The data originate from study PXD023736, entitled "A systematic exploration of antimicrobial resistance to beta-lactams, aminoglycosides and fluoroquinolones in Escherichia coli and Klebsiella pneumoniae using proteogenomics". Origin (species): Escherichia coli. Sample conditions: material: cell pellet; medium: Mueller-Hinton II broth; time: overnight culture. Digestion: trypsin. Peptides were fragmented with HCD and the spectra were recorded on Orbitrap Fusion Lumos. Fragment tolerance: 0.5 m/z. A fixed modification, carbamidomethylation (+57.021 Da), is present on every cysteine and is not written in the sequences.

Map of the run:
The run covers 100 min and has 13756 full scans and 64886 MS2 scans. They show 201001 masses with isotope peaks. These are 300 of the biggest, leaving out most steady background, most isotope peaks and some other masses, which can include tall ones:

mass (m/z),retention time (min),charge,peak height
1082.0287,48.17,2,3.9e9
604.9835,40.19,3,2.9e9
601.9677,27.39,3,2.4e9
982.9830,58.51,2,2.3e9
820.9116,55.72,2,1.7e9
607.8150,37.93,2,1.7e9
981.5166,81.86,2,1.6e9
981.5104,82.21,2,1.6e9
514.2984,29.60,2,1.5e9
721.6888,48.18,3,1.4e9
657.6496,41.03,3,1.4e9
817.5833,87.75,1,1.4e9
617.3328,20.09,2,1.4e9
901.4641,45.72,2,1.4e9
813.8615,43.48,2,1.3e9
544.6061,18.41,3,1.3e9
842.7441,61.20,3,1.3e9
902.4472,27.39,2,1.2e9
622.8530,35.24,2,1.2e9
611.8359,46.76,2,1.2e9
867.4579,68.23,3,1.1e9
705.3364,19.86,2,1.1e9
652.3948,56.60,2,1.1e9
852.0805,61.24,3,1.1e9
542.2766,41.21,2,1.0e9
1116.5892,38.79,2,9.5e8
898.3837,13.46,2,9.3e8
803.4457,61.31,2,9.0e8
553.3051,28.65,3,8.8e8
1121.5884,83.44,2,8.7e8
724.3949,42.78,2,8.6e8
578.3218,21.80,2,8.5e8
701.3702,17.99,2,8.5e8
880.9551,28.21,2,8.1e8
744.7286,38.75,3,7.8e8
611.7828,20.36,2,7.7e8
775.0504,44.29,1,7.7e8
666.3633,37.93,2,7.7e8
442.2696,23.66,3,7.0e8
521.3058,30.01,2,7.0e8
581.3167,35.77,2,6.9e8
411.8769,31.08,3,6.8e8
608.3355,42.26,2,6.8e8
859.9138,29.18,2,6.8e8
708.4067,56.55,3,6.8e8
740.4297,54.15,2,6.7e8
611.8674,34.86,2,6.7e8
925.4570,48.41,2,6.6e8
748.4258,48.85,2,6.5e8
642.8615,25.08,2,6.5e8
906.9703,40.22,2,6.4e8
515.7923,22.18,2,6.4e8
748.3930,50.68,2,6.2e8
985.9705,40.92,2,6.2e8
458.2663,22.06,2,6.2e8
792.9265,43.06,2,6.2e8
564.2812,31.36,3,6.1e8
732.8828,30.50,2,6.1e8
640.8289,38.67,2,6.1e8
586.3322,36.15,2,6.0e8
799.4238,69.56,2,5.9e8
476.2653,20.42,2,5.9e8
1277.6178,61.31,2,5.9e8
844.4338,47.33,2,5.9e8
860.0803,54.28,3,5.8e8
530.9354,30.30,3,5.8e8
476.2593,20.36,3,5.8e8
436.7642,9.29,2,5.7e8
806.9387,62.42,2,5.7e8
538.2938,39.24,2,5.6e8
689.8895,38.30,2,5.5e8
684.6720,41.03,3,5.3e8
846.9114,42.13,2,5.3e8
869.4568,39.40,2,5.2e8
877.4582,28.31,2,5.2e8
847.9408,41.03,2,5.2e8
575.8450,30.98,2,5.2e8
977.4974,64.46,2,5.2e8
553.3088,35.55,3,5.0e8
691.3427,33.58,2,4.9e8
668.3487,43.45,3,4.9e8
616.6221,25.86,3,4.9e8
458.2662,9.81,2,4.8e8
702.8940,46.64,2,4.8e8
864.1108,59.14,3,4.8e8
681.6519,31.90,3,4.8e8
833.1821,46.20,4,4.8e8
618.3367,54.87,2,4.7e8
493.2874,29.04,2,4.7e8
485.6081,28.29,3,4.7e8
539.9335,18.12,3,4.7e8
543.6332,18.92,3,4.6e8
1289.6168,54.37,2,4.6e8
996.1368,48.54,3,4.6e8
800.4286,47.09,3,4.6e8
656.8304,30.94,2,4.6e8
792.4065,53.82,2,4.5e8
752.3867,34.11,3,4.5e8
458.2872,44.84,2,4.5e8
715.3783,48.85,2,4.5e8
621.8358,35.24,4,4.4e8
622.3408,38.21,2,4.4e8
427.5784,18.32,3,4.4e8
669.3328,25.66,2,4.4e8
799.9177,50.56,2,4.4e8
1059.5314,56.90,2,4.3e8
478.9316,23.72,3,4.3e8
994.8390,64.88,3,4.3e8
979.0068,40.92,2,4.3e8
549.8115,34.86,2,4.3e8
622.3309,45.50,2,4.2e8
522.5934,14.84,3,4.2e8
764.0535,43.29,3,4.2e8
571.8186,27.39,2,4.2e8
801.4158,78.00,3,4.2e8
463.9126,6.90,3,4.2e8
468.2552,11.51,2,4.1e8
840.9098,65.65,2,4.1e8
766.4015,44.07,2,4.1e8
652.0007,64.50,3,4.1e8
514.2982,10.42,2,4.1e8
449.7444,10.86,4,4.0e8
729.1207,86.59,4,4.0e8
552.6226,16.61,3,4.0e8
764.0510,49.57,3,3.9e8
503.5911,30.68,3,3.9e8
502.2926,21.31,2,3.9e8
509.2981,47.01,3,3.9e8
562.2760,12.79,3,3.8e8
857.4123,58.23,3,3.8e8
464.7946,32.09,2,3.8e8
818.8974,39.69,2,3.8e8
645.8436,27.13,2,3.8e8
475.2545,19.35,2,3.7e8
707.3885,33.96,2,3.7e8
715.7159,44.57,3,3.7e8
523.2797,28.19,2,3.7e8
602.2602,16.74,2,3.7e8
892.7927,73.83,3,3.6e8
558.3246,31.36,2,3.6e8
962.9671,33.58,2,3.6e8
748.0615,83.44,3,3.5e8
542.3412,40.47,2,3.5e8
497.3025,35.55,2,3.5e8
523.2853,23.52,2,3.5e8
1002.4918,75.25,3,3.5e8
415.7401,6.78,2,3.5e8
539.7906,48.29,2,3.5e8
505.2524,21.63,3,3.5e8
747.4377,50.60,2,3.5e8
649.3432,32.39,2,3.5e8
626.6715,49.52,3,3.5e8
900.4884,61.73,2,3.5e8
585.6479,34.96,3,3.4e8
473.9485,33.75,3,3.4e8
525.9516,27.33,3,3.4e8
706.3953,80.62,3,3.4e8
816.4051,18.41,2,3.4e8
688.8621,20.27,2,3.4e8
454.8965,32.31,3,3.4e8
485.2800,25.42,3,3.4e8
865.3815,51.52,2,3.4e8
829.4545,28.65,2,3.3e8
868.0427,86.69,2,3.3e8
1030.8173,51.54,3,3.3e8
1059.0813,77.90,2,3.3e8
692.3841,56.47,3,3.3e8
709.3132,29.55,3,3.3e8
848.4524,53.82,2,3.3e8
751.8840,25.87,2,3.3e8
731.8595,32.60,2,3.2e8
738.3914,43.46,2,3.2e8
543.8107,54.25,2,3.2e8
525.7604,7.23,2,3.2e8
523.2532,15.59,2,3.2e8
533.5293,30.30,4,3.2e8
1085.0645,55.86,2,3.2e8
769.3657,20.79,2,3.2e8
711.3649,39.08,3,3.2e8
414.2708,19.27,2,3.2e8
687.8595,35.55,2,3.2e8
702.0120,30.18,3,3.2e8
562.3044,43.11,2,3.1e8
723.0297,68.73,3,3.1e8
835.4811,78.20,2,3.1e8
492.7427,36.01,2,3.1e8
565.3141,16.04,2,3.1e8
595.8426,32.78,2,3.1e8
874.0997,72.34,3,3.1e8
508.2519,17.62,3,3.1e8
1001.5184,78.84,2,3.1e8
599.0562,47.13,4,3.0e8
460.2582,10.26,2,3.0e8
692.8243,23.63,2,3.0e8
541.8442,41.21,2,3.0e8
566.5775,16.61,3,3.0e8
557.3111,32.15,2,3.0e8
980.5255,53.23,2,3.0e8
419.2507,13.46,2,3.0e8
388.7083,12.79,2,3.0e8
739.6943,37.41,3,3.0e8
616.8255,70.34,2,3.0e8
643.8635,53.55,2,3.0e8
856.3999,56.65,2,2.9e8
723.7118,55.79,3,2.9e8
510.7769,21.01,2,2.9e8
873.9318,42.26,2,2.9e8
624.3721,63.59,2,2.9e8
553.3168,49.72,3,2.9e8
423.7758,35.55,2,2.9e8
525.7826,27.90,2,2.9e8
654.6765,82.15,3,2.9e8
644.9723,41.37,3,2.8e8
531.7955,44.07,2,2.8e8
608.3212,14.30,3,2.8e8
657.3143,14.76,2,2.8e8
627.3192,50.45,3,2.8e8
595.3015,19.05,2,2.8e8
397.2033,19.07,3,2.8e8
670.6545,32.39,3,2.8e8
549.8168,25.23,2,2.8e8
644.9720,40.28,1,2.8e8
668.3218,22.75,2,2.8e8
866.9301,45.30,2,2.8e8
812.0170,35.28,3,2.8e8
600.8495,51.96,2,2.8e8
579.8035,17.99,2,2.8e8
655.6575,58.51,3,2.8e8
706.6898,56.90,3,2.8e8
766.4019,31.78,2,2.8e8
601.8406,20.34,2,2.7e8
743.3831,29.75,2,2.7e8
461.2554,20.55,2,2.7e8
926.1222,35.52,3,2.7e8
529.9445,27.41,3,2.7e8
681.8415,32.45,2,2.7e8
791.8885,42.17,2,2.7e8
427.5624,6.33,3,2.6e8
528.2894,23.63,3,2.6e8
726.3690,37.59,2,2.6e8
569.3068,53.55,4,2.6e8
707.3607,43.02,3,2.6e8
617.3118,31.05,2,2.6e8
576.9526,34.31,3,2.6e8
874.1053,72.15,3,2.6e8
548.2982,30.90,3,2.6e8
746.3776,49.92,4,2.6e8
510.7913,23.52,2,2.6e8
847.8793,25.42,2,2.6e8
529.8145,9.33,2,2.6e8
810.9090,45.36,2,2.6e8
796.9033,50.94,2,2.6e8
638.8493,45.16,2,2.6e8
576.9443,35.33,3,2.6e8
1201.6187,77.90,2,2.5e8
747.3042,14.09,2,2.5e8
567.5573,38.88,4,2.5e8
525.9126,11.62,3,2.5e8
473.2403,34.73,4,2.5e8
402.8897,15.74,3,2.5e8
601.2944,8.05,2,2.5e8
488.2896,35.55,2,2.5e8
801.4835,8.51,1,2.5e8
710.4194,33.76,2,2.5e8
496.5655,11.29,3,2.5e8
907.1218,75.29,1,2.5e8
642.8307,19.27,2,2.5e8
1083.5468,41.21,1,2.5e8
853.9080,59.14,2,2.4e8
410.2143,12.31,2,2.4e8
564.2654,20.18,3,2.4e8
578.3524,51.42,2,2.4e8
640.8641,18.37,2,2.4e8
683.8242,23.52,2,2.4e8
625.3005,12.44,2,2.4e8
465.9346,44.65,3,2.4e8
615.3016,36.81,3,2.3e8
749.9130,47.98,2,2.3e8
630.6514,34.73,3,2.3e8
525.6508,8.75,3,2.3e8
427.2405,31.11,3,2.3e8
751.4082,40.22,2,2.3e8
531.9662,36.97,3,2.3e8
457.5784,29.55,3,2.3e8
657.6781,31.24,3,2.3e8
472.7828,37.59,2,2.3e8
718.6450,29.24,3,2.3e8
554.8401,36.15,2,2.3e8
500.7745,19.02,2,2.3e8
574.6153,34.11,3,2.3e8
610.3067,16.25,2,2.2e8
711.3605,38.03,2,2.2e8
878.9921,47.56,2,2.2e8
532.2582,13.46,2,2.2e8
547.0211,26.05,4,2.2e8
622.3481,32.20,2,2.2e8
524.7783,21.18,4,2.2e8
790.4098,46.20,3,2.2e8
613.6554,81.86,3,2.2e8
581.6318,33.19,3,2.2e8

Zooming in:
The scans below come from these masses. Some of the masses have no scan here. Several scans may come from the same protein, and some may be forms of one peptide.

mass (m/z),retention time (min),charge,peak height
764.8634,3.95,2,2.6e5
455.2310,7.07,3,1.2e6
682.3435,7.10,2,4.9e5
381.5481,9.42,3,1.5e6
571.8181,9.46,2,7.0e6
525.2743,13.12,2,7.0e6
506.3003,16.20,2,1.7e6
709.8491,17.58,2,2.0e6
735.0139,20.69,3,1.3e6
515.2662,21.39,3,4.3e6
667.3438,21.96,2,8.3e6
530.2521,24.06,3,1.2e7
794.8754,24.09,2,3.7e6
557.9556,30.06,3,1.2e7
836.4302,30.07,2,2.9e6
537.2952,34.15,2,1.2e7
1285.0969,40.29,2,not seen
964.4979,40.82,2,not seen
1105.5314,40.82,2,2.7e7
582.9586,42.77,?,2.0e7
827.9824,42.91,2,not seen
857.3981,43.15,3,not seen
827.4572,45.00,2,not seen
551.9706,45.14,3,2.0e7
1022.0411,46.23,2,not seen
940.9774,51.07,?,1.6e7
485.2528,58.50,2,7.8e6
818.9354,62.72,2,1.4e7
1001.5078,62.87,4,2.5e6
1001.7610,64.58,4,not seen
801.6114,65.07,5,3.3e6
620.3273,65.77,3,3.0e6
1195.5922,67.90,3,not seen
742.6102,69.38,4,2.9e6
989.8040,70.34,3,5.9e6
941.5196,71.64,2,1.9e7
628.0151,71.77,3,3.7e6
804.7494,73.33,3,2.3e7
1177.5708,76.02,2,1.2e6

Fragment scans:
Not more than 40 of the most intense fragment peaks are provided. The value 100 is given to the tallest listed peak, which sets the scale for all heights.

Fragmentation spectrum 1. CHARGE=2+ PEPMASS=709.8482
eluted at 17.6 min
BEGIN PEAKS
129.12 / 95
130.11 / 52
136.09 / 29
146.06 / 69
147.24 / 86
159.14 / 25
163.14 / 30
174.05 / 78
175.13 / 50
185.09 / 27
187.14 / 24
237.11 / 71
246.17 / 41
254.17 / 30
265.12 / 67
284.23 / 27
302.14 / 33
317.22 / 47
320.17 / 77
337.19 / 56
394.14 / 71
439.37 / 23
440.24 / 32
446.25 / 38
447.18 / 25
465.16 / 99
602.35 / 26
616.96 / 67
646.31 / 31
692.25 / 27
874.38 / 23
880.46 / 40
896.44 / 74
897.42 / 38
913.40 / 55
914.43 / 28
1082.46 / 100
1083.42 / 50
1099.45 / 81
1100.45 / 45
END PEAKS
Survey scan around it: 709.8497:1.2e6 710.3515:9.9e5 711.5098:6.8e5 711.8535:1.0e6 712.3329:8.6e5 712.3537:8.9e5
Ion assignments: 129.12 (y1-H2O) | 147.24 (y1) | 159.14 (a2) | 187.14 (b2) | 284.23 (b3) | 337.19 (y2) | 440.24 (b4) | 616.96 (y10²⁺) | 880.46 (b8) | 1082.46 (b10) | 1083.42 (b10 isotope)
Peptide call: GEPRPLTESDW(+3.99)K, 90%

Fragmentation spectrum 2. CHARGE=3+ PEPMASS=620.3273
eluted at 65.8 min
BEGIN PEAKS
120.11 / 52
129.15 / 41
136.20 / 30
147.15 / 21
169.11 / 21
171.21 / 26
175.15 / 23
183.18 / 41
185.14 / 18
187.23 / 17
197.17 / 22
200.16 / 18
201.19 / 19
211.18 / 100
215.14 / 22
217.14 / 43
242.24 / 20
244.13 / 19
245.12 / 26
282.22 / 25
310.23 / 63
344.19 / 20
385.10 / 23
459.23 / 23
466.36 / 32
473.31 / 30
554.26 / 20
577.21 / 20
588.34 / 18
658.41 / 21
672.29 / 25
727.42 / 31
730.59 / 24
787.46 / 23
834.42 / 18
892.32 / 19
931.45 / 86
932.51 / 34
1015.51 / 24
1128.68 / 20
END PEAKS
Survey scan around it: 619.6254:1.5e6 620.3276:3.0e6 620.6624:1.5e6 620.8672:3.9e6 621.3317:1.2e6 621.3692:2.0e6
Ion assignments: 175.15 (y1) | 201.19 (y3²⁺) | 217.14 (b2) | 658.41 (y5) | 672.29 (y11²⁺) | 787.46 (y6) | 834.42 (b15-NH3²⁺ or b15-H2O²⁺) | 1015.51 (y8) | 1128.68 (y9)
Peptide call: TDTAQDVLDIEKEILR, 99%

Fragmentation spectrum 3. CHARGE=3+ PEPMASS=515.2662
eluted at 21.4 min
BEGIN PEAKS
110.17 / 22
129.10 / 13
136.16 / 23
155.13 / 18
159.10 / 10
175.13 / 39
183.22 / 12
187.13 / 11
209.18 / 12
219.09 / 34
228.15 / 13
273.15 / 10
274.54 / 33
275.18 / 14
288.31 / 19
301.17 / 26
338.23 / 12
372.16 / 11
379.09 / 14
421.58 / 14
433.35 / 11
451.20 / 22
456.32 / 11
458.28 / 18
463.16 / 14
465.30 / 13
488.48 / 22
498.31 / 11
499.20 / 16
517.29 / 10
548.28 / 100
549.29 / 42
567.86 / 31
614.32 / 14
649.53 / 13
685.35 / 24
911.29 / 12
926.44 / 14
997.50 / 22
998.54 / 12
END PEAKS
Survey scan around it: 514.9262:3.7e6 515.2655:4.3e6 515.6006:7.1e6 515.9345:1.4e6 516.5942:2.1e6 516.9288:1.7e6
Ion assignments: 110.17 (imm. H) | 136.16 (imm. Y) | 175.13 (y1) | 219.09 (a2) | 274.54 (b4²⁺ or y4²⁺) | 338.23 (y2) | 379.09 (y9³⁺) | 433.35 (y10³⁺ or y3-H2O) | 451.20 (y3) | 499.20 (y8²⁺ or b8²⁺) | 548.28 (y4) | 549.29 (y4 isotope) | 567.86 (y9²⁺) | 649.53 (y10²⁺) | 685.35 (y5) | 926.44 (y7) | 997.50 (y8) | 998.54 (y8 isotope)
Peptide call: M(+15.99)VYHALQHPLYR, 99%

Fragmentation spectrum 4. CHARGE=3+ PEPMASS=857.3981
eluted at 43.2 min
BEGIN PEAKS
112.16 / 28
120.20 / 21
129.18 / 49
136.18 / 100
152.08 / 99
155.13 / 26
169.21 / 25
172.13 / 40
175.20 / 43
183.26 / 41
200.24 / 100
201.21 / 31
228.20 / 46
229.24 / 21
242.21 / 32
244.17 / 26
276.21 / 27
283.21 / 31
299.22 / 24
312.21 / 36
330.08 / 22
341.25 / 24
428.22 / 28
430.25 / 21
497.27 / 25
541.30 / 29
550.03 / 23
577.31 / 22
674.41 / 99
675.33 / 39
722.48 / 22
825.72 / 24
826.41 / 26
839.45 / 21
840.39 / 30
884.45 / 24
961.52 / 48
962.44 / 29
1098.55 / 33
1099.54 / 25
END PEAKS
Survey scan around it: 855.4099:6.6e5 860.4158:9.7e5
Ion assignments: 120.20 (imm. F) | 136.18 (imm. Y) | 175.20 (y1) | 200.24 (a2) | 228.20 (b2) | 550.03 (y10²⁺) | 577.31 (y5) | 674.41 (y6) | 675.33 (y6 isotope) | 961.52 (y9) | 962.44 (y9 isotope) | 1098.55 (y10) | 1099.54 (y10 isotope)
Peptide call: NLSEM(+15.99)QFYVTQNHGTEPPFTGR picked at isotope +1, 60% / N(+0.98)LSEM(+15.99)QFYVTQNHGTEPPFTGR, 5% / NLSEM(+15.99)QFYVTQN(+0.98)HGTEPPFTGR, 5% / something else, 30%

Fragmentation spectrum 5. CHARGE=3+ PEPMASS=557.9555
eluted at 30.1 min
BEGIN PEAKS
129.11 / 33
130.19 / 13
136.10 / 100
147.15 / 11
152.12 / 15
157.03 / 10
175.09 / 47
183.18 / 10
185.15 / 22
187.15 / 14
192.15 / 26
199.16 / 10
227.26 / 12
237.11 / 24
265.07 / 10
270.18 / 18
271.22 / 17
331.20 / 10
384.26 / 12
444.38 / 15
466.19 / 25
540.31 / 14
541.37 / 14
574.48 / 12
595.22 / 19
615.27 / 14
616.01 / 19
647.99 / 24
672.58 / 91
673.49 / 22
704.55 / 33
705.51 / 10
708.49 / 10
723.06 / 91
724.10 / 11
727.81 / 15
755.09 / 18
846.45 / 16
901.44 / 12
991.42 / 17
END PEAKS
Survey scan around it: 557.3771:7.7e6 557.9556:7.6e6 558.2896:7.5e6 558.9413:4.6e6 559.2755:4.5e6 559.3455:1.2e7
Ion assignments: 136.10 (imm. Y) | 157.03 (y1-H2O) | 175.09 (y1) | 237.11 (a2) | 265.07 (b2) | 466.19 (y4) | 574.48 (y10²⁺) | 595.22 (y5) | 647.99 (y11²⁺) | 704.55 (y12²⁺) | 708.49 (y6) | 755.09 (y13²⁺) | 991.42 (y9)
Peptide call: YTIM(+15.99)RPVSIEAGYR, 99%

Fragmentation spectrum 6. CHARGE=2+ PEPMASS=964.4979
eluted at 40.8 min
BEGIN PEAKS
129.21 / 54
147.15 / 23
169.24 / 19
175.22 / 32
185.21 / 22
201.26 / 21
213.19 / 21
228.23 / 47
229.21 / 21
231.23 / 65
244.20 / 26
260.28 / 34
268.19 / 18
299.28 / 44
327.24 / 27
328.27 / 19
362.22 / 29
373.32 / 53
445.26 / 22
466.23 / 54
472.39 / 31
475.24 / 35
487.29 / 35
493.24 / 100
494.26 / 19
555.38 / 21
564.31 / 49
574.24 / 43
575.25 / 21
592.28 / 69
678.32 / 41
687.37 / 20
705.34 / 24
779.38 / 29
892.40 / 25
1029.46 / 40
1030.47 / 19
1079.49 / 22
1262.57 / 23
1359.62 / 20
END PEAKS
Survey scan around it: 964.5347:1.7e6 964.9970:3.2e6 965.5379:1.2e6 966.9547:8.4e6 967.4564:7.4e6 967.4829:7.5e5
Ion assignments: 175.22 (y1) | 228.23 (b3) | 327.24 (b4) | 466.23 (y3) | 678.32 (y5) | 779.38 (y6) | 892.40 (y7) | 1029.46 (y8) | 1030.47 (y8 isotope) | 1359.62 (y12)
Peptide call: GLGVIESSGVHLTPDYQR, 99%

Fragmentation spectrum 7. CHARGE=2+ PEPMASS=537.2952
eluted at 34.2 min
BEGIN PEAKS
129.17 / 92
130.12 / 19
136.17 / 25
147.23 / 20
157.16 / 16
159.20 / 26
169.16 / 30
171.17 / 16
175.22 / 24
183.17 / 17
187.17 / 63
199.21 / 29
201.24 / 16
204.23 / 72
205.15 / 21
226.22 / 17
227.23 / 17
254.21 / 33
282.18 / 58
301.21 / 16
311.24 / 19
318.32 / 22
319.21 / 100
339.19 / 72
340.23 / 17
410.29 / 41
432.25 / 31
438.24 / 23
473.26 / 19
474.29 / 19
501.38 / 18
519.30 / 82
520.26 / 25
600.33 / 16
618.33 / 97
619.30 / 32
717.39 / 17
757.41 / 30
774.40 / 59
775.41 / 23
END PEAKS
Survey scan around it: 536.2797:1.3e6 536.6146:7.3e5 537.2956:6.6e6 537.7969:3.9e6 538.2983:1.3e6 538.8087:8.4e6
Ion assignments: 129.17 (y1-H2O) | 147.23 (y1) | 159.20 (a2) | 169.16 (b2-H2O) | 187.17 (b2) | 204.23 (y2) | 282.18 (b3-H2O) | 301.21 (y3-H2O) | 319.21 (y3) | 339.19 (b4-H2O) | 432.25 (y4) | 438.24 (b5-H2O) | 501.38 (y5-H2O) | 519.30 (y5) | 520.26 (y5 isotope) | 600.33 (y6-H2O) | 618.33 (y6) | 619.30 (y6 isotope) | 717.39 (y7) | 757.41 (y8-NH3) | 774.40 (y8) | 775.41 (y8 isotope)
Peptide call: EGLGVVSLN(+0.98)GK, 95%

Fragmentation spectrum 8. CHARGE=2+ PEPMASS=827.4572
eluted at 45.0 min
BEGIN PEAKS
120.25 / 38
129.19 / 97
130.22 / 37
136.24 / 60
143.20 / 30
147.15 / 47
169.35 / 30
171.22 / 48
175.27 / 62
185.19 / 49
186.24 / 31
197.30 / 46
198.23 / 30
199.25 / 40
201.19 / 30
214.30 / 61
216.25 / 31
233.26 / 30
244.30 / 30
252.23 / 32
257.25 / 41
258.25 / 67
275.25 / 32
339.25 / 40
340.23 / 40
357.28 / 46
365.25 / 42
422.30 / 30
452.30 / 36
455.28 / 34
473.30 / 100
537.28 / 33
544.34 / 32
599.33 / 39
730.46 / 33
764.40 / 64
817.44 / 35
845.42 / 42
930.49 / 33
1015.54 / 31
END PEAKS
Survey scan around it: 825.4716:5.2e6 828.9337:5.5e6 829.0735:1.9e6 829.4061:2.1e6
Ion assignments: 129.19 (y1-H2O) | 136.24 (imm. Y) | 147.15 (y1) | 214.30 (a2) | 257.25 (y2-H2O) | 275.25 (y2) | 339.25 (b3-H2O) | 357.28 (b3) | 452.30 (b4-H2O) | 473.30 (y4) | 544.34 (y5)
Peptide call: QIDLLHNLYAPTQK, 90%

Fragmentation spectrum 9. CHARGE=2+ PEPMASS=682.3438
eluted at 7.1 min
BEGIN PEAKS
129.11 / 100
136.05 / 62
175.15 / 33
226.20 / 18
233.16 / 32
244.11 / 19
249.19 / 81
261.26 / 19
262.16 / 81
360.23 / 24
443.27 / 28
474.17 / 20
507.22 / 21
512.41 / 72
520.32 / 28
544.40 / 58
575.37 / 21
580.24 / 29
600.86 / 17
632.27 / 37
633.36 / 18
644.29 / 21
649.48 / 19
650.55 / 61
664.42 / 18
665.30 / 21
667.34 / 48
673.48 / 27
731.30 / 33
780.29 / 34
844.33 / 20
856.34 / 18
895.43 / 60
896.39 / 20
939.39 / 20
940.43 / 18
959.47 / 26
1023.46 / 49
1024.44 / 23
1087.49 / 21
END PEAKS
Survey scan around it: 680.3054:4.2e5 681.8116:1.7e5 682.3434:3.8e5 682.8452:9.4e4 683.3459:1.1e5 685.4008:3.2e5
Ion assignments: 175.15 (y1) | 249.19 (a2) | 507.22 (y4) | 520.32 (b4) | 544.40 (y9²⁺) | 600.86 (y10²⁺) | 644.29 (y5) | 673.48 (precursor-H2O²⁺) | 731.30 (y6) | 844.33 (y7) | 959.47 (y8) | 1087.49 (y9)
Peptide call: YIKDLSHGM(+15.99)QR, 99%

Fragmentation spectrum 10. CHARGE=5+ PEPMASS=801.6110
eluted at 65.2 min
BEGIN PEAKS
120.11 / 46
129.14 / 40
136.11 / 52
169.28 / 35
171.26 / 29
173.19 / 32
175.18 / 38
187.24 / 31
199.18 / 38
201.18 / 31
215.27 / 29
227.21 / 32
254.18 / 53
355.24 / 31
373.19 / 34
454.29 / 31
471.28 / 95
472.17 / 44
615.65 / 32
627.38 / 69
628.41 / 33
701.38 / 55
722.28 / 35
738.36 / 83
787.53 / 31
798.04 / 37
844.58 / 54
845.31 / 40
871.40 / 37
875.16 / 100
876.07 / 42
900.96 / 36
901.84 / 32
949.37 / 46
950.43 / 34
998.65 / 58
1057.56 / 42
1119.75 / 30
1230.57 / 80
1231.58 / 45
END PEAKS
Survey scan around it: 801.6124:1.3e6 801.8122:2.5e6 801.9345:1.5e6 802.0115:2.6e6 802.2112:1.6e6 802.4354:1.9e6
Ion assignments: 120.11 (imm. F) | 136.11 (imm. Y) | 175.18 (y1) | 471.28 (y4) | 701.38 (y6) | 787.53 (b13²⁺) | 798.04 (precursor-H2O⁵⁺) | 844.58 (b14²⁺) | 871.40 (y8) | 900.96 (b15²⁺) | 949.37 (b16²⁺)
Peptide call: LFNNKPDEHLDYSNIPTVVFSHPPIGTVGLTEPQAR picked at isotope +1, 35% / something else, 65%

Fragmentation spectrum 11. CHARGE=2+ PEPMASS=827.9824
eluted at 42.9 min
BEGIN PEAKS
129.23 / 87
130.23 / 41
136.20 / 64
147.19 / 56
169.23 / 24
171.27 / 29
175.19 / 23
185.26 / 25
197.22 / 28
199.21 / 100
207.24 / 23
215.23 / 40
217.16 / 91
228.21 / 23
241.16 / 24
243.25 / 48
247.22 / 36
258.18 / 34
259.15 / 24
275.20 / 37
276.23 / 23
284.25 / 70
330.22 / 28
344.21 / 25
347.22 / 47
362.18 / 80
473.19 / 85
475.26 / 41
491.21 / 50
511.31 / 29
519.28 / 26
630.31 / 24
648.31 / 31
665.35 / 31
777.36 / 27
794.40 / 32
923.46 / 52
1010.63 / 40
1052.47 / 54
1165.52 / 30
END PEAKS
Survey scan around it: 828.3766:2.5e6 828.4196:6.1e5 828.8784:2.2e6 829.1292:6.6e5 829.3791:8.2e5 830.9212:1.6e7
Ion assignments: 147.19 (y1) | 171.27 (b2) | 275.20 (y2) | 284.25 (b3) | 1010.63 (y9)
Peptide call: LGIVM(+15.99)DPIANINIKK, 90%

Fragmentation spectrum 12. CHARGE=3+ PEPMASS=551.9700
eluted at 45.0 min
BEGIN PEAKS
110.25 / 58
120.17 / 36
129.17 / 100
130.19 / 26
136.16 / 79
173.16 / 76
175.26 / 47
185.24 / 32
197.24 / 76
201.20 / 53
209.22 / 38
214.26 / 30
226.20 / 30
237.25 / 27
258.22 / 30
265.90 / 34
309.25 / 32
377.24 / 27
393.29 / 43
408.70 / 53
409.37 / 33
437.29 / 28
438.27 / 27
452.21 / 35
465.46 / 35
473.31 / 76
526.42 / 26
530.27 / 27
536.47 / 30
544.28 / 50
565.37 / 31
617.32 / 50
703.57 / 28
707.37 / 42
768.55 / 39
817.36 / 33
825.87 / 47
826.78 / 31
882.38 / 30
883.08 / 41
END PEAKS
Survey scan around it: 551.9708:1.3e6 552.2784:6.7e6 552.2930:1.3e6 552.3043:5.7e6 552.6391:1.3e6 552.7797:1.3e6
Ion assignments: 110.25 (imm. H) | 129.17 (y1-H2O) | 136.16 (imm. Y) | 214.26 (a2) | 237.25 (y4²⁺) | 473.31 (y4) | 526.42 (y5-H2O) | 536.47 (y9²⁺) | 544.28 (y5) | 703.57 (b6-NH3) | 707.37 (y6)
Peptide call: QIDLLHNLYAPTQK, 90%

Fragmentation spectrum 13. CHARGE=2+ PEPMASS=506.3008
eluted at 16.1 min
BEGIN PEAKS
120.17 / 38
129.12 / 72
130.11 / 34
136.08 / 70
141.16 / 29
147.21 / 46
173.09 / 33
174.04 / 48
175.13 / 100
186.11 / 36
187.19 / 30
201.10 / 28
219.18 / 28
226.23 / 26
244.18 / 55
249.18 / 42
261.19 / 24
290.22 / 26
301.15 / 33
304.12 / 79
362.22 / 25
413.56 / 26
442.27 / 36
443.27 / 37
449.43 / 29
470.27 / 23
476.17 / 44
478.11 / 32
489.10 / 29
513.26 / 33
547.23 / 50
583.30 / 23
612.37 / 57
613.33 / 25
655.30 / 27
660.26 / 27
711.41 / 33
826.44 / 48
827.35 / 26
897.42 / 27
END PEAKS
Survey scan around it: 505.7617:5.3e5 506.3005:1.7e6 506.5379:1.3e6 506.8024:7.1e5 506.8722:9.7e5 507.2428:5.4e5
Ion assignments: 129.12 (y1-H2O) | 147.21 (y1) | 186.11 (b3) | 226.23 (y2-H2O) | 244.18 (y2) | 301.15 (b4) | 449.43 (y8²⁺) | 478.11 (y9²⁺) | 513.26 (y4) | 612.37 (y5) | 613.33 (y5 isotope) | 655.30 (b7) | 711.41 (y6) | 826.44 (y7) | 827.35 (y7 isotope) | 897.42 (y8)
Peptide call: GGADVVRLPK, 99%

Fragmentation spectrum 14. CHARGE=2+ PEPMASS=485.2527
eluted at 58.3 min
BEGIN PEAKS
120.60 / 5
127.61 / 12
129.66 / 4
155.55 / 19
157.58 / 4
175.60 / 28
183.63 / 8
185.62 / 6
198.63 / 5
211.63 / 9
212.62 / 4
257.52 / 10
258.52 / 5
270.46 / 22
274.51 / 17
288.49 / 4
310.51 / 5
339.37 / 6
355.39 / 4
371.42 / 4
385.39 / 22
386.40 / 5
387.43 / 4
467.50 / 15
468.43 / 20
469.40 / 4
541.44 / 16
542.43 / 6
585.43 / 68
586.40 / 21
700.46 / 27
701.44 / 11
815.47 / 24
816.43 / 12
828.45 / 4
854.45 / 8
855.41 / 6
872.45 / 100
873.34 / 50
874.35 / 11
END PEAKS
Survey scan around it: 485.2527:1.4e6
Ion assignments: 257.52 (y4²⁺) | 270.46 (y2-H2O) | 288.49 (y2) | 385.39 (y3) | 386.40 (y3 isotope) | 585.43 (b4) | 586.40 (b4 isotope)
Peptide call: (+42.01)-MPWQPLR, 30% / something else, 70%

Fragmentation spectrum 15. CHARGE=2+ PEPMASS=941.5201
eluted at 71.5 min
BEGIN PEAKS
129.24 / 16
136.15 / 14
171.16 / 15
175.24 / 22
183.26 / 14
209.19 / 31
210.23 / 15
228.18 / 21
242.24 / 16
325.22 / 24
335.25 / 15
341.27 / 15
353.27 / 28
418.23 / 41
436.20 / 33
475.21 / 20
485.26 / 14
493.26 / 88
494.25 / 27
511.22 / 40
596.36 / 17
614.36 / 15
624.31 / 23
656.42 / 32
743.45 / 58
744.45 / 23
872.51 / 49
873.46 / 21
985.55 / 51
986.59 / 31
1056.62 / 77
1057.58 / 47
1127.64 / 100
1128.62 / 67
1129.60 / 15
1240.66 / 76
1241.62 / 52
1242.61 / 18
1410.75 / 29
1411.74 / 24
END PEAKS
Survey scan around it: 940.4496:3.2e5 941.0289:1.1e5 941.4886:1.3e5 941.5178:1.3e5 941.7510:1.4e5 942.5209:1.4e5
Ion assignments: 175.24 (y1) | 209.19 (b2-H2O) | 353.27 (b4-H2O) | 493.26 (y9²⁺) | 511.22 (b6-H2O) | 614.36 (a7) | 624.31 (b7-H2O) | 656.42 (y6) | 743.45 (y7) | 744.45 (y7 isotope) | 872.51 (y8) | 873.46 (y8 isotope) | 985.55 (y9) | 986.59 (y9 isotope) | 1056.62 (y10) | 1057.58 (y10 isotope) | 1127.64 (y11) | 1128.62 (y11 isotope) | 1240.66 (y12) | 1241.62 (y12 isotope) | 1410.75 (y14) | 1411.74 (y14 isotope)
Peptide call: EPGSTGLLAAIESPLGITR, 99%

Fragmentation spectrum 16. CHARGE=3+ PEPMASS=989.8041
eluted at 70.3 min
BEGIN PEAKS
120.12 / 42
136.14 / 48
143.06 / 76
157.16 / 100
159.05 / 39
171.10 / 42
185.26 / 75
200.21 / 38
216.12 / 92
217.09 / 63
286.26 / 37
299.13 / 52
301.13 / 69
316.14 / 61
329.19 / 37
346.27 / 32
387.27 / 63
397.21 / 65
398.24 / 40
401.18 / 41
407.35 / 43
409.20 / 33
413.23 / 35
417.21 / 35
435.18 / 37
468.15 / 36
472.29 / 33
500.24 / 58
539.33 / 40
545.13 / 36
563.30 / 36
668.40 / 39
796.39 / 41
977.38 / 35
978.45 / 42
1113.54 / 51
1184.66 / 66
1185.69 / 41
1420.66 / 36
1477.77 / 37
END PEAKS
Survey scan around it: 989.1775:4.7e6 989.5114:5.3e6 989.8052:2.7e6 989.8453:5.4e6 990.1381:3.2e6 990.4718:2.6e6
Ion assignments: 120.12 (imm. F) | 136.14 (imm. Y) | 159.05 (b2) | 216.12 (b3) | 329.19 (b4) | 397.21 (y3) | 468.15 (y4) | 539.33 (y5) | 668.40 (y6) | 796.39 (y7) | 1113.54 (y10) | 1184.66 (y11) | 1185.69 (y11 isotope)
Peptide call: SAGIQAFDTVYSDANNEAGFLQEAAHIK, 90%

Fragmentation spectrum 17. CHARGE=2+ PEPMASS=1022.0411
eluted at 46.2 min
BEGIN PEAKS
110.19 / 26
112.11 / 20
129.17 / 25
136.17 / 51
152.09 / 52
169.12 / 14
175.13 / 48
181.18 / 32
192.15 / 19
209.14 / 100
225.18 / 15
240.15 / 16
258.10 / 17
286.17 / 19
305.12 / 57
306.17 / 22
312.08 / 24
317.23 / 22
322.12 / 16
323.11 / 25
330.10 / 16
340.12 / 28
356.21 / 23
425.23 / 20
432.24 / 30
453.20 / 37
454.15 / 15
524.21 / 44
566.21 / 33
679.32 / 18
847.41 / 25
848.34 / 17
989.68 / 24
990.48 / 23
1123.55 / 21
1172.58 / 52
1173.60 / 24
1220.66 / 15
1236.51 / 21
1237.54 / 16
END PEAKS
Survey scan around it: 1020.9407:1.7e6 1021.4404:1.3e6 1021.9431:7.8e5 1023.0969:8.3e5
Ion assignments: 175.13 (y1) | 225.18 (b2) | 305.12 (y2-NH3) | 312.08 (a3) | 322.12 (b3-H2O or y2) | 323.11 (b3-NH3) | 340.12 (b3) | 425.23 (a4) | 453.20 (b4) | 454.15 (b4 isotope) | 566.21 (b5) | 679.32 (b6) | 1172.58 (b11-NH3) | 1173.60 (b11-NH3 isotope) | 1236.51 (y12) | 1237.54 (y12 isotope)
Peptide call: HSDIILKPLDGM(+15.99)GGASIFR, 90%

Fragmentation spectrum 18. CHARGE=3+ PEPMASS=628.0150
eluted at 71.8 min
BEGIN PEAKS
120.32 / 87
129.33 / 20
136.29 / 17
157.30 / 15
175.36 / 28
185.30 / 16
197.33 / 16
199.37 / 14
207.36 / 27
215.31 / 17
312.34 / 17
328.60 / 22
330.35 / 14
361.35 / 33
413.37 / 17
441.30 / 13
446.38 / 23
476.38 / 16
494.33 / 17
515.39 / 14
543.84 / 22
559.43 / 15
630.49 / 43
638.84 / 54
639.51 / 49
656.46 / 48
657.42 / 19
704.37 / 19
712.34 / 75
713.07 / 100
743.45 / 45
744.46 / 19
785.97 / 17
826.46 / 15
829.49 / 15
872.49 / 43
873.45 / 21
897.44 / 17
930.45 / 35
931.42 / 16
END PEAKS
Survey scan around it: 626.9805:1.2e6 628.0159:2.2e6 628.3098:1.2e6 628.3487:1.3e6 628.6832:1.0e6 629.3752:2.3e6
Same neutral mass as scan 15, in a different charge state and at about the same time. Shared peaks include that scan's y6, y7 and y8.
Ion assignments: 446.38 (y4) | 559.43 (y5) | 656.46 (y6) | 657.42 (y6 isotope) | 743.45 (y7) | 744.46 (y7 isotope) | 826.46 (b9) | 872.49 (y8) | 873.45 (y8 isotope) | 897.44 (b10)
Peptide call: EPGSTGLLAAIESPLGITR, 90%

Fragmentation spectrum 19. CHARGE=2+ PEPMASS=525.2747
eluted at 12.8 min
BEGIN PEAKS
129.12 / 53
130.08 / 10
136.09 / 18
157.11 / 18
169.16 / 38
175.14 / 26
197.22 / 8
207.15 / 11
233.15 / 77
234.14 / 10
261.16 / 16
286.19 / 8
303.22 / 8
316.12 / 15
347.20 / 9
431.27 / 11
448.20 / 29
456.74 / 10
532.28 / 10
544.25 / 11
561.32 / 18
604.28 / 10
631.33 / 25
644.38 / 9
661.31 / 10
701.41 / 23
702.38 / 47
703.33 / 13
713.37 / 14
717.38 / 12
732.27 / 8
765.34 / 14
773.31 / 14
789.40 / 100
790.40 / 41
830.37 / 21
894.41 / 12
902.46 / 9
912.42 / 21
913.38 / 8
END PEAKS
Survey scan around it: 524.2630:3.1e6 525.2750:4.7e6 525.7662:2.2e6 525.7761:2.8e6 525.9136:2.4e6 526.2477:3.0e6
Ion assignments: 157.11 (y1-H2O) | 175.14 (y1) | 233.15 (a2) | 261.16 (b2) | 286.19 (y2-NH3) | 303.22 (y2) | 316.12 (y5²⁺) | 431.27 (y3) | 544.25 (y4) | 631.33 (y5) | 702.38 (y6) | 703.33 (y6 isotope) | 789.40 (y7) | 790.40 (y7 isotope) | 902.46 (y8)
Peptide call: M(+15.99)ISASLQQR, 99%

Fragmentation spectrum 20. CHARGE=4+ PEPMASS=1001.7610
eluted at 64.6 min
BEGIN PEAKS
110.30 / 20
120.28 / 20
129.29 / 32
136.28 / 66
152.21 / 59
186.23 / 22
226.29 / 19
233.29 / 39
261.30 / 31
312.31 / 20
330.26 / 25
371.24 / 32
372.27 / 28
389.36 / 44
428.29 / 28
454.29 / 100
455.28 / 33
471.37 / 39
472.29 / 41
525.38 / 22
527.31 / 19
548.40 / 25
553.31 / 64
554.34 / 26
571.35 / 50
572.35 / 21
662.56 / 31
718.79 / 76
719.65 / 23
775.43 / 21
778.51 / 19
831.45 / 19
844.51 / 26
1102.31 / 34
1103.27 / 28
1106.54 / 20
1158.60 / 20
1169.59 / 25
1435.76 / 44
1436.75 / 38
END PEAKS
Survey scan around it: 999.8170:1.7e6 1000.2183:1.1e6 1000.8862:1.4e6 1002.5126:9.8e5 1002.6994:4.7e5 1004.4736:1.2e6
Ion assignments: 110.30 (imm. H) | 120.28 (imm. F) | 136.28 (imm. Y) | 233.29 (a2) | 261.30 (b2) | 471.37 (y4) | 472.29 (b4-NH3) | 548.40 (b9²⁺) | 662.56 (b11²⁺) | 718.79 (y14²⁺) | 844.51 (b14²⁺) | 1102.31 (y21²⁺) | 1158.60 (y22²⁺) | 1435.76 (y14) | 1436.75 (y14 isotope)
Peptide call: LFNNKPDEHLDYSNIPTVVFSHPPIGTVGLTEPQAR picked at isotope +1, 30% / LFNNKPDEHLDYSN(+0.98)IPTVVFSHPPIGTVGLTEPQAR, 20% / LFNNKPDEHLDYSNIPTVVFSHPPIGTVGLTEPQ(+0.98)AR, 10% / something else, 40%

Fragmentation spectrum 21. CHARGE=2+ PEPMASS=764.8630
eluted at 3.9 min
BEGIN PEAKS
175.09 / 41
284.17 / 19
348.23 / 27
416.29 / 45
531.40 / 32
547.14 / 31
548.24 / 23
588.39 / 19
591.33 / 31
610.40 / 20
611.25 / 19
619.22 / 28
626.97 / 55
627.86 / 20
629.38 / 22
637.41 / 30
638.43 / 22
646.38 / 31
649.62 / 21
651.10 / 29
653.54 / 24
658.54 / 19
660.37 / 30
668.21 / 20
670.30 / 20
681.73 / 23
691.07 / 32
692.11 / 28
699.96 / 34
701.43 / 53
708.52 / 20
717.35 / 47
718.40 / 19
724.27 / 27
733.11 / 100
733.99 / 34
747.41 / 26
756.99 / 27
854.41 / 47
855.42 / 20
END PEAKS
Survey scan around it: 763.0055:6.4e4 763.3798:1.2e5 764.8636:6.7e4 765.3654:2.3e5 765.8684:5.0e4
Ion assignments: 175.09 (y1) | 348.23 (b3) | 416.29 (y3) | 531.40 (y4) | 547.14 (b5) | 591.33 (y10²⁺) | 626.97 (y11²⁺) | 629.38 (y5-NH3) | 646.38 (y5) | 717.35 (y6) | 718.40 (y6 isotope) | 854.41 (y7) | 855.42 (y7 isotope)
Peptide call: M(+15.99)EAAQQHADDKIR, 99%

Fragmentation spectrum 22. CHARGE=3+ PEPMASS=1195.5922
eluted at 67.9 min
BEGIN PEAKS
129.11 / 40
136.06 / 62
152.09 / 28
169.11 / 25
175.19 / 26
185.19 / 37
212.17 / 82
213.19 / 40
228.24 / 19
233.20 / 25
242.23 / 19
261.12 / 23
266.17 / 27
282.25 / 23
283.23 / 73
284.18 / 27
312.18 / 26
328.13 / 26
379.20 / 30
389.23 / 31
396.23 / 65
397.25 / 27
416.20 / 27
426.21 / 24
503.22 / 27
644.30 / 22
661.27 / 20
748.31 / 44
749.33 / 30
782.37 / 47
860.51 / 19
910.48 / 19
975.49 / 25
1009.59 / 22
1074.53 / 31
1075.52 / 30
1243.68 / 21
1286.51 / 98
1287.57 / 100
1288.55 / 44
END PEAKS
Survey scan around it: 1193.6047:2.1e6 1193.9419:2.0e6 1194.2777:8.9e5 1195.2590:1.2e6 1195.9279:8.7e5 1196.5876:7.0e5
Ion assignments: none made
Peptide call: unidentified

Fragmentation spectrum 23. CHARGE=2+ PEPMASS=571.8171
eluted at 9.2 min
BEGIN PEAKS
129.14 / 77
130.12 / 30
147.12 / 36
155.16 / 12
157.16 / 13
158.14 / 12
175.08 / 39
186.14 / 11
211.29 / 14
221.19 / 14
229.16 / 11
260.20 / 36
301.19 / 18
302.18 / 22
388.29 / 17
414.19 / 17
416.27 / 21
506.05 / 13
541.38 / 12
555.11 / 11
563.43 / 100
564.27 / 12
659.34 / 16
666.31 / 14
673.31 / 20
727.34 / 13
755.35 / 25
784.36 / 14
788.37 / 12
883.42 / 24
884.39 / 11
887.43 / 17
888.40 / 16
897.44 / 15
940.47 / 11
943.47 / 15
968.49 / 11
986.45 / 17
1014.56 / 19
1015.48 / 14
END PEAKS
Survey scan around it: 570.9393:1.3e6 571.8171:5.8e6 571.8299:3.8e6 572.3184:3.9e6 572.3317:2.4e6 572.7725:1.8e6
Ion assignments: 129.14 (a1) | 157.16 (y1-H2O) | 175.08 (y1) | 229.16 (y2-NH3) | 388.29 (y4) | 659.34 (y7) | 727.34 (a7) | 755.35 (b7) | 788.37 (y8) | 887.43 (y9) | 897.44 (b9) | 940.47 (a10) | 968.49 (b10) | 986.45 (y10)
Peptide call: RVVEAAEAAAR, 99%

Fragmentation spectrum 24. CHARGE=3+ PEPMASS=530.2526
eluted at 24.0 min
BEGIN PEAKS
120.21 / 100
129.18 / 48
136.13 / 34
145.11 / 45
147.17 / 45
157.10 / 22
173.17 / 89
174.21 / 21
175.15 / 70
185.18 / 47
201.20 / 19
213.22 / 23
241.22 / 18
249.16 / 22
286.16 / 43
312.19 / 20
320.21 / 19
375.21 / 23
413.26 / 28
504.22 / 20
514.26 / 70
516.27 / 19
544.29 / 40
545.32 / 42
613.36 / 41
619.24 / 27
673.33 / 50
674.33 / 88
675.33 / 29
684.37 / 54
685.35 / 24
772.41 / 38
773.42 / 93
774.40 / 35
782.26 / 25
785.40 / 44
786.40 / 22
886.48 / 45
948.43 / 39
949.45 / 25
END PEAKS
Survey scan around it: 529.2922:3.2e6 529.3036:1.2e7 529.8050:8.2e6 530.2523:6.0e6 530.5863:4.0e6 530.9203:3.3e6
Ion assignments: 120.21 (imm. F) | 136.13 (imm. Y) | 147.17 (a2) | 157.10 (b2-H2O or y1-H2O) | 175.15 (y1) | 312.19 (y2) | 413.26 (y3) | 514.26 (y4) | 613.36 (y5) | 684.37 (y6) | 685.35 (y6 isotope) | 785.40 (y7) | 786.40 (y7 isotope) | 948.43 (y8) | 949.45 (y8 isotope)
Peptide call: SSFTAM(+15.99)YTAVTTHR, 99%

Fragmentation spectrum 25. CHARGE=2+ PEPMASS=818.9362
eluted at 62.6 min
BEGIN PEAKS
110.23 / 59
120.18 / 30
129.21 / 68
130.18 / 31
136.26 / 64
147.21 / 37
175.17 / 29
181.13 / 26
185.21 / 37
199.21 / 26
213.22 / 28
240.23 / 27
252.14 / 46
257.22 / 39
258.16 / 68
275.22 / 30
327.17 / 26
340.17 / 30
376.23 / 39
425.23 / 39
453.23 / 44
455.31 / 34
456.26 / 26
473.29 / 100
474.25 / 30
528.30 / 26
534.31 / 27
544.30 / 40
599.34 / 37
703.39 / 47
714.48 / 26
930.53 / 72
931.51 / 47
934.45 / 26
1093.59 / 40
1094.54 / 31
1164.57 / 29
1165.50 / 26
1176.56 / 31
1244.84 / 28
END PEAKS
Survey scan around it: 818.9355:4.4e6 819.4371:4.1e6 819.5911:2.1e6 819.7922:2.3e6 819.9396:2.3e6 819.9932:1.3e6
Compared with scan 8, this peptide measures about 17.04 Da lighter. The peaks in common include that scan's y1, y2, y4 and y5. Moved by the same mass: scan 8's b3 to 340.17.
Ion assignments: 110.23 (imm. H) | 129.21 (y1-H2O) | 136.26 (imm. Y) | 147.21 (y1) | 257.22 (y2-H2O) | 258.16 (y2-NH3) | 275.22 (y2) | 340.17 (b3) | 376.23 (y3) | 425.23 (a4) | 453.23 (b4) | 455.31 (y4-H2O) | 473.29 (y4) | 474.25 (y4 isotope) | 544.30 (y5) | 703.39 (b6) | 930.53 (b8) | 931.51 (b8 isotope) | 934.45 (y8) | 1093.59 (b9) | 1094.54 (b9 isotope) | 1164.57 (b10) | 1165.50 (b10 isotope)
Peptide call: (-17.03)-QIDLLHNLYAPTQK, 99%

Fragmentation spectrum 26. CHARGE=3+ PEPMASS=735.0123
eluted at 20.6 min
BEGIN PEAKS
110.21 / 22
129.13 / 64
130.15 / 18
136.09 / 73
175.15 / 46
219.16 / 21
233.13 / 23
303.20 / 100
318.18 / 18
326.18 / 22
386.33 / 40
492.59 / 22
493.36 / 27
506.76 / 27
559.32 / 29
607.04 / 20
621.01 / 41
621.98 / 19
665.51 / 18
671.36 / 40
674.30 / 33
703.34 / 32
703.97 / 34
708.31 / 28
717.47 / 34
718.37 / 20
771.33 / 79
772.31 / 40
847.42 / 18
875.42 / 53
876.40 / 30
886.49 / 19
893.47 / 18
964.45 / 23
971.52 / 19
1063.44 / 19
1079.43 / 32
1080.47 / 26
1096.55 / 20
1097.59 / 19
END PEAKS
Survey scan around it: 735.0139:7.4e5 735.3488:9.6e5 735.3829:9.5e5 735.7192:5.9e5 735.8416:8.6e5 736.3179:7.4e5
Ion assignments: 110.21 (imm. H) | 175.15 (y1) | 233.13 (a2) | 318.18 (b3) | 386.33 (y7²⁺) | 559.32 (y5) | 674.30 (y6) | 703.34 (b6) | 771.33 (y7) | 772.31 (y7 isotope) | 886.49 (y8) | 1096.55 (y10)
Peptide call: FIGHTM(+15.99)ADAM(+15.99)PLDPDKNAAR, 99%

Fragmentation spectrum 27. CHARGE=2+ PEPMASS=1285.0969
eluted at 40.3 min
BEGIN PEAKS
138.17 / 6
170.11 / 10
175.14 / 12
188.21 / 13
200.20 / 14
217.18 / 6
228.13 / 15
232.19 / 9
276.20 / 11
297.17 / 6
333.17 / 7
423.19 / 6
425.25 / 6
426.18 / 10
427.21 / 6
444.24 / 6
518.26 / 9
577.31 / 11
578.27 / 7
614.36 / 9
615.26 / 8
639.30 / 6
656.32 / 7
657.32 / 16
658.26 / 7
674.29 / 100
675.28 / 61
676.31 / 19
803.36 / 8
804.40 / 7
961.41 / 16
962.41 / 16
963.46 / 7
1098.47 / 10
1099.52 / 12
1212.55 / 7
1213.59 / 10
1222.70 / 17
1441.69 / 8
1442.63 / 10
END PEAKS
Ion assignments: 175.14 (y1) | 200.20 (a2) | 228.13 (b2) | 232.19 (y2) | 297.17 (b3-H2O) | 333.17 (y3) | 426.18 (b4-H2O) | 444.24 (b4) | 577.31 (y5) | 656.32 (y6-H2O) | 657.32 (y6-NH3) | 658.26 (y6-NH3 isotope) | 674.29 (y6) | 803.36 (y7) | 961.41 (y9) | 1098.47 (y10) | 1441.69 (y13)
Peptide call: NLSEM(+15.99)QFYVTQNHGTEPPFTGR, 99%

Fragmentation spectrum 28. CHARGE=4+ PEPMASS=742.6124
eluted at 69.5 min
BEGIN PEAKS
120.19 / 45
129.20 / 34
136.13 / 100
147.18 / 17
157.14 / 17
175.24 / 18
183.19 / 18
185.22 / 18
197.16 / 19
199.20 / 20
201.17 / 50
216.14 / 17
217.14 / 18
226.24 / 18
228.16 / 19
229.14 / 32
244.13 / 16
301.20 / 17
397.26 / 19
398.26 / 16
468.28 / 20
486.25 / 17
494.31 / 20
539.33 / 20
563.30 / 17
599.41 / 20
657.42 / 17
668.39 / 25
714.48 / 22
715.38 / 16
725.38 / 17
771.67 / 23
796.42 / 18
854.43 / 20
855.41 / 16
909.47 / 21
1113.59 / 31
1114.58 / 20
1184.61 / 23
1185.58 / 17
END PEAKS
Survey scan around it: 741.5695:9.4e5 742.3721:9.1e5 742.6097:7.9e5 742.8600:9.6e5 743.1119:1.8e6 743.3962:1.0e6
The same neutral mass as scan 16, at another charge. Shared peaks include that scan's b3, y3, y4, y5, y6, y7, y10 and y11.
Ion assignments: 120.19 (imm. F) | 129.20 (y1-H2O) | 136.13 (imm. Y) | 147.18 (y1) | 199.20 (y3²⁺) | 216.14 (b3) | 229.14 (b5²⁺) | 301.20 (a4) | 397.26 (y3) | 468.28 (y4) | 539.33 (y5) | 657.42 (y12²⁺ or b7-H2O) | 668.39 (y6) | 771.67 (y14²⁺) | 796.42 (y7) | 909.47 (y8) | 1113.59 (y10) | 1114.58 (y10 isotope) | 1184.61 (y11) | 1185.58 (y11 isotope)
Peptide call: SAGIQAFDTVYSDANNEAGFLQEAAHIK, 90%

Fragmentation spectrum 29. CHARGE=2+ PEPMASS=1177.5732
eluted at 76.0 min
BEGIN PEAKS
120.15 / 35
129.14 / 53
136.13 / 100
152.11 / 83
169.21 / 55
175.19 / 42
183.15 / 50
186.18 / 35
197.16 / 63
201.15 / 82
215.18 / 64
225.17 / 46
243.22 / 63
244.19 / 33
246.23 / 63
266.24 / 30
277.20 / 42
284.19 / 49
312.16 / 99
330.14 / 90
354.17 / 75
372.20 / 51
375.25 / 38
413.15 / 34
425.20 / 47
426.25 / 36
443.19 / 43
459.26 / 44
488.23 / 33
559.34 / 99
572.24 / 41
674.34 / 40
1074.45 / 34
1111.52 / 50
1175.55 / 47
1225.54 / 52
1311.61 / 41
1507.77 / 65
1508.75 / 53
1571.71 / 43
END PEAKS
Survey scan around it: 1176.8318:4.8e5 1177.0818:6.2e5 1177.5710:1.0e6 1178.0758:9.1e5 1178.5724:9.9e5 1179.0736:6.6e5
Ion assignments: 120.15 (imm. F) | 175.19 (y1) | 215.18 (a2) | 225.17 (b2-H2O) | 243.22 (b2) | 246.23 (y2) | 354.17 (b3-H2O) | 372.20 (b3) | 375.25 (y3) | 425.20 (b4-H2O) | 443.19 (b4) | 488.23 (y4) | 559.34 (y5) | 572.24 (b5) | 674.34 (y6)
Peptide call: EIEAEFPVSITGM(+15.99)LM(+15.99)DAIEAR, 90%

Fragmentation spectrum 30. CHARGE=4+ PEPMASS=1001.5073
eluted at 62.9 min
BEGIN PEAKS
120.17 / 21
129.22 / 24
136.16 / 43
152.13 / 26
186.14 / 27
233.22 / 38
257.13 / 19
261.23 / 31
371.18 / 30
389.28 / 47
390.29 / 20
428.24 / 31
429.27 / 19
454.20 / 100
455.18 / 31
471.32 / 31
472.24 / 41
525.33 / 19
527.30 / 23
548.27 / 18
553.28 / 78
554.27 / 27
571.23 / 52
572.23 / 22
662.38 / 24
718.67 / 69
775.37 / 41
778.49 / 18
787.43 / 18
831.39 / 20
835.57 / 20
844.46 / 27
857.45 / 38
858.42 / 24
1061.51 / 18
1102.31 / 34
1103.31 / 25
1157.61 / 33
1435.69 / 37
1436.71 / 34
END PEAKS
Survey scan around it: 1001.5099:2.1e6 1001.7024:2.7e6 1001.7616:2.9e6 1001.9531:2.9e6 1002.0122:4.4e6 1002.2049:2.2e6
Ion assignments: 120.17 (imm. F) | 136.16 (imm. Y) | 233.22 (a2) | 261.23 (b2) | 471.32 (y4) | 472.24 (b4-NH3) | 548.27 (b9²⁺) | 662.38 (b11²⁺) | 718.67 (y14²⁺) | 787.43 (b13²⁺ or y15²⁺) | 835.57 (b14-H2O²⁺) | 844.46 (b14²⁺) | 1102.31 (y21²⁺) | 1435.69 (y14) | 1436.71 (y14 isotope)
Peptide call: LFNNKPDEHLDYSNIPTVVFSHPPIGTVGLTEPQAR, 90%

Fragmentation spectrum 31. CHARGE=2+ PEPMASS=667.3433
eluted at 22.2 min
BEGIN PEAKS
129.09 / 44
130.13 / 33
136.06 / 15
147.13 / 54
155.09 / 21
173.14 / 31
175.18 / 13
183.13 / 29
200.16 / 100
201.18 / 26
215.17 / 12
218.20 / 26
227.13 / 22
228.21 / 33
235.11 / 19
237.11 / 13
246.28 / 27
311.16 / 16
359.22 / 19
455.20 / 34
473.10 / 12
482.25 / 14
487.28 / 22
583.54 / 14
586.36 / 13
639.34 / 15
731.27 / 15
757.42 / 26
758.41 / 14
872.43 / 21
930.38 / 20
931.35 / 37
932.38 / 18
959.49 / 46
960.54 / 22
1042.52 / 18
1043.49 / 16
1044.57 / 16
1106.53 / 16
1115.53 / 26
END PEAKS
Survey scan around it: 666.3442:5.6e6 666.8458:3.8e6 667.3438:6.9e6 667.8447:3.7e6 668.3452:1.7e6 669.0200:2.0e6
Ion assignments: 129.09 (y1-H2O) | 147.13 (y1) | 200.16 (a2) | 228.21 (b2 or y2-H2O) | 246.28 (y2) | 359.22 (y3) | 487.28 (y4) | 586.36 (y5) | 731.27 (b7-NH3) | 757.42 (y7) | 758.41 (y7 isotope) | 872.43 (y8) | 959.49 (y9) | 960.54 (y9 isotope) | 1106.53 (y10)
Peptide call: NLM(+15.99)SDGNVQIVK, 99%

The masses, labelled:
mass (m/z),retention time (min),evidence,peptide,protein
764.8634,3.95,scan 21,M(+15.99)EAAQQHADDKIR,rmuC
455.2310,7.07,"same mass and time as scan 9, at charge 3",YIKDLSHGM(+15.99)QR,msrB
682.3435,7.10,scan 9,YIKDLSHGM(+15.99)QR,msrB
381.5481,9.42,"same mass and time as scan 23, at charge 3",RVVEAAEAAAR,citE
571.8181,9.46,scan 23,RVVEAAEAAAR,citE
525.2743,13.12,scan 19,M(+15.99)ISASLQQR,citE
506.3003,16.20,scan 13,GGADVVRLPK,citE
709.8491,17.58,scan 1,GEPRPLTESDW(+3.99)K,gshB
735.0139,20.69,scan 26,FIGHTM(+15.99)ADAM(+15.99)PLDPDKNAAR,lpxB
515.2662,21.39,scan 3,M(+15.99)VYHALQHPLYR,citE
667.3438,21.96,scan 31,NLM(+15.99)SDGNVQIVK,ydhQ
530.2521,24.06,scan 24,SSFTAM(+15.99)YTAVTTHR,gor
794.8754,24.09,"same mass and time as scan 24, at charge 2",SSFTAM(+15.99)YTAVTTHR,gor
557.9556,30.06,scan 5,YTIM(+15.99)RPVSIEAGYR,yfaZ
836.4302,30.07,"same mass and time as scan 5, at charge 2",YTIM(+15.99)RPVSIEAGYR,yfaZ
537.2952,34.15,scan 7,EGLGVVSLN(+0.98)GK,citE
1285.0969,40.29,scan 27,NLSEM(+15.99)QFYVTQNHGTEPPFTGR,msrB
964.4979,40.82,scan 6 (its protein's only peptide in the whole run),GLGVIESSGVHLTPDYQR,hypD (rests on one peptide)
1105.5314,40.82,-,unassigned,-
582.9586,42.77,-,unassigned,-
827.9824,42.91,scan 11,LGIVM(+15.99)DPIANINIKK,gshB
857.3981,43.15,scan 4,NLSEM(+15.99)QFYVTQNHGTEPPFTGR picked at isotope +1 (uncertain),"msrB, if the peptide is right"
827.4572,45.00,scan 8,QIDLLHNLYAPTQK,citE
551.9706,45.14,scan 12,QIDLLHNLYAPTQK,citE
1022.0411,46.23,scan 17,HSDIILKPLDGM(+15.99)GGASIFR,gshB
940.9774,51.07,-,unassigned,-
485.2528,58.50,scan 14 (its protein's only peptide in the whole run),(+42.01)-MPWQPLR (only a guess),"Putative HNH nuclease YajD (A0A0H3JE47), if the peptide is right (rests on one peptide)"
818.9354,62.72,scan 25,(-17.03)-QIDLLHNLYAPTQK,citE
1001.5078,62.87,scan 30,LFNNKPDEHLDYSNIPTVVFSHPPIGTVGLTEPQAR,gor
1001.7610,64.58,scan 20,LFNNKPDEHLDYSNIPTVVFSHPPIGTVGLTEPQAR picked at isotope +1 (only a guess),"gor, if the peptide is right"
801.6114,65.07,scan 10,LFNNKPDEHLDYSNIPTVVFSHPPIGTVGLTEPQAR picked at isotope +1 (only a guess),"gor, if the peptide is right"
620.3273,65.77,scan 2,TDTAQDVLDIEKEILR,citE
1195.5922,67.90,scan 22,unassigned,-
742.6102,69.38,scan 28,SAGIQAFDTVYSDANNEAGFLQEAAHIK,citE
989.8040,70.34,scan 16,SAGIQAFDTVYSDANNEAGFLQEAAHIK,citE
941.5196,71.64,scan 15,EPGSTGLLAAIESPLGITR,citE
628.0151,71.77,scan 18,EPGSTGLLAAIESPLGITR,citE
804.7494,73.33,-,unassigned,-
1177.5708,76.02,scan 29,EIEAEFPVSITGM(+15.99)LM(+15.99)DAIEAR,gshB

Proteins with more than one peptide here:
- Scans 1, 11, 17 and 29: 4 peptides of Glutathione synthetase (gshB, P58578). These scans cover residues 4-18, 154-172, 242-253 and 292-312 of its 315 residues.
- Scans 2, 3, 7, 8, 12, 13, 15, 16, 18, 19, 23, 25 and 28: 9 peptides of Citrate lyase subunit beta (citE, P0A9I1). These scans cover residues 1-9, 58-69, 95-120, 128-146, 195-222, 236-249 and 256-277 of its 302 residues.
- Scans 9 and 27: 2 peptides of Peptide methionine sulfoxide reductase MsrB (msrB, P0A748). These scans cover residues 13-34 and 80-90 of its 137 residues. Scan 4 may belong here too.
- Scans 24 and 30: 2 peptides of Glutathione reductase (gor, P06715). These scans cover residues 325-360 and 373-386 of its 450 residues. Scans 10 and 20 may belong here too.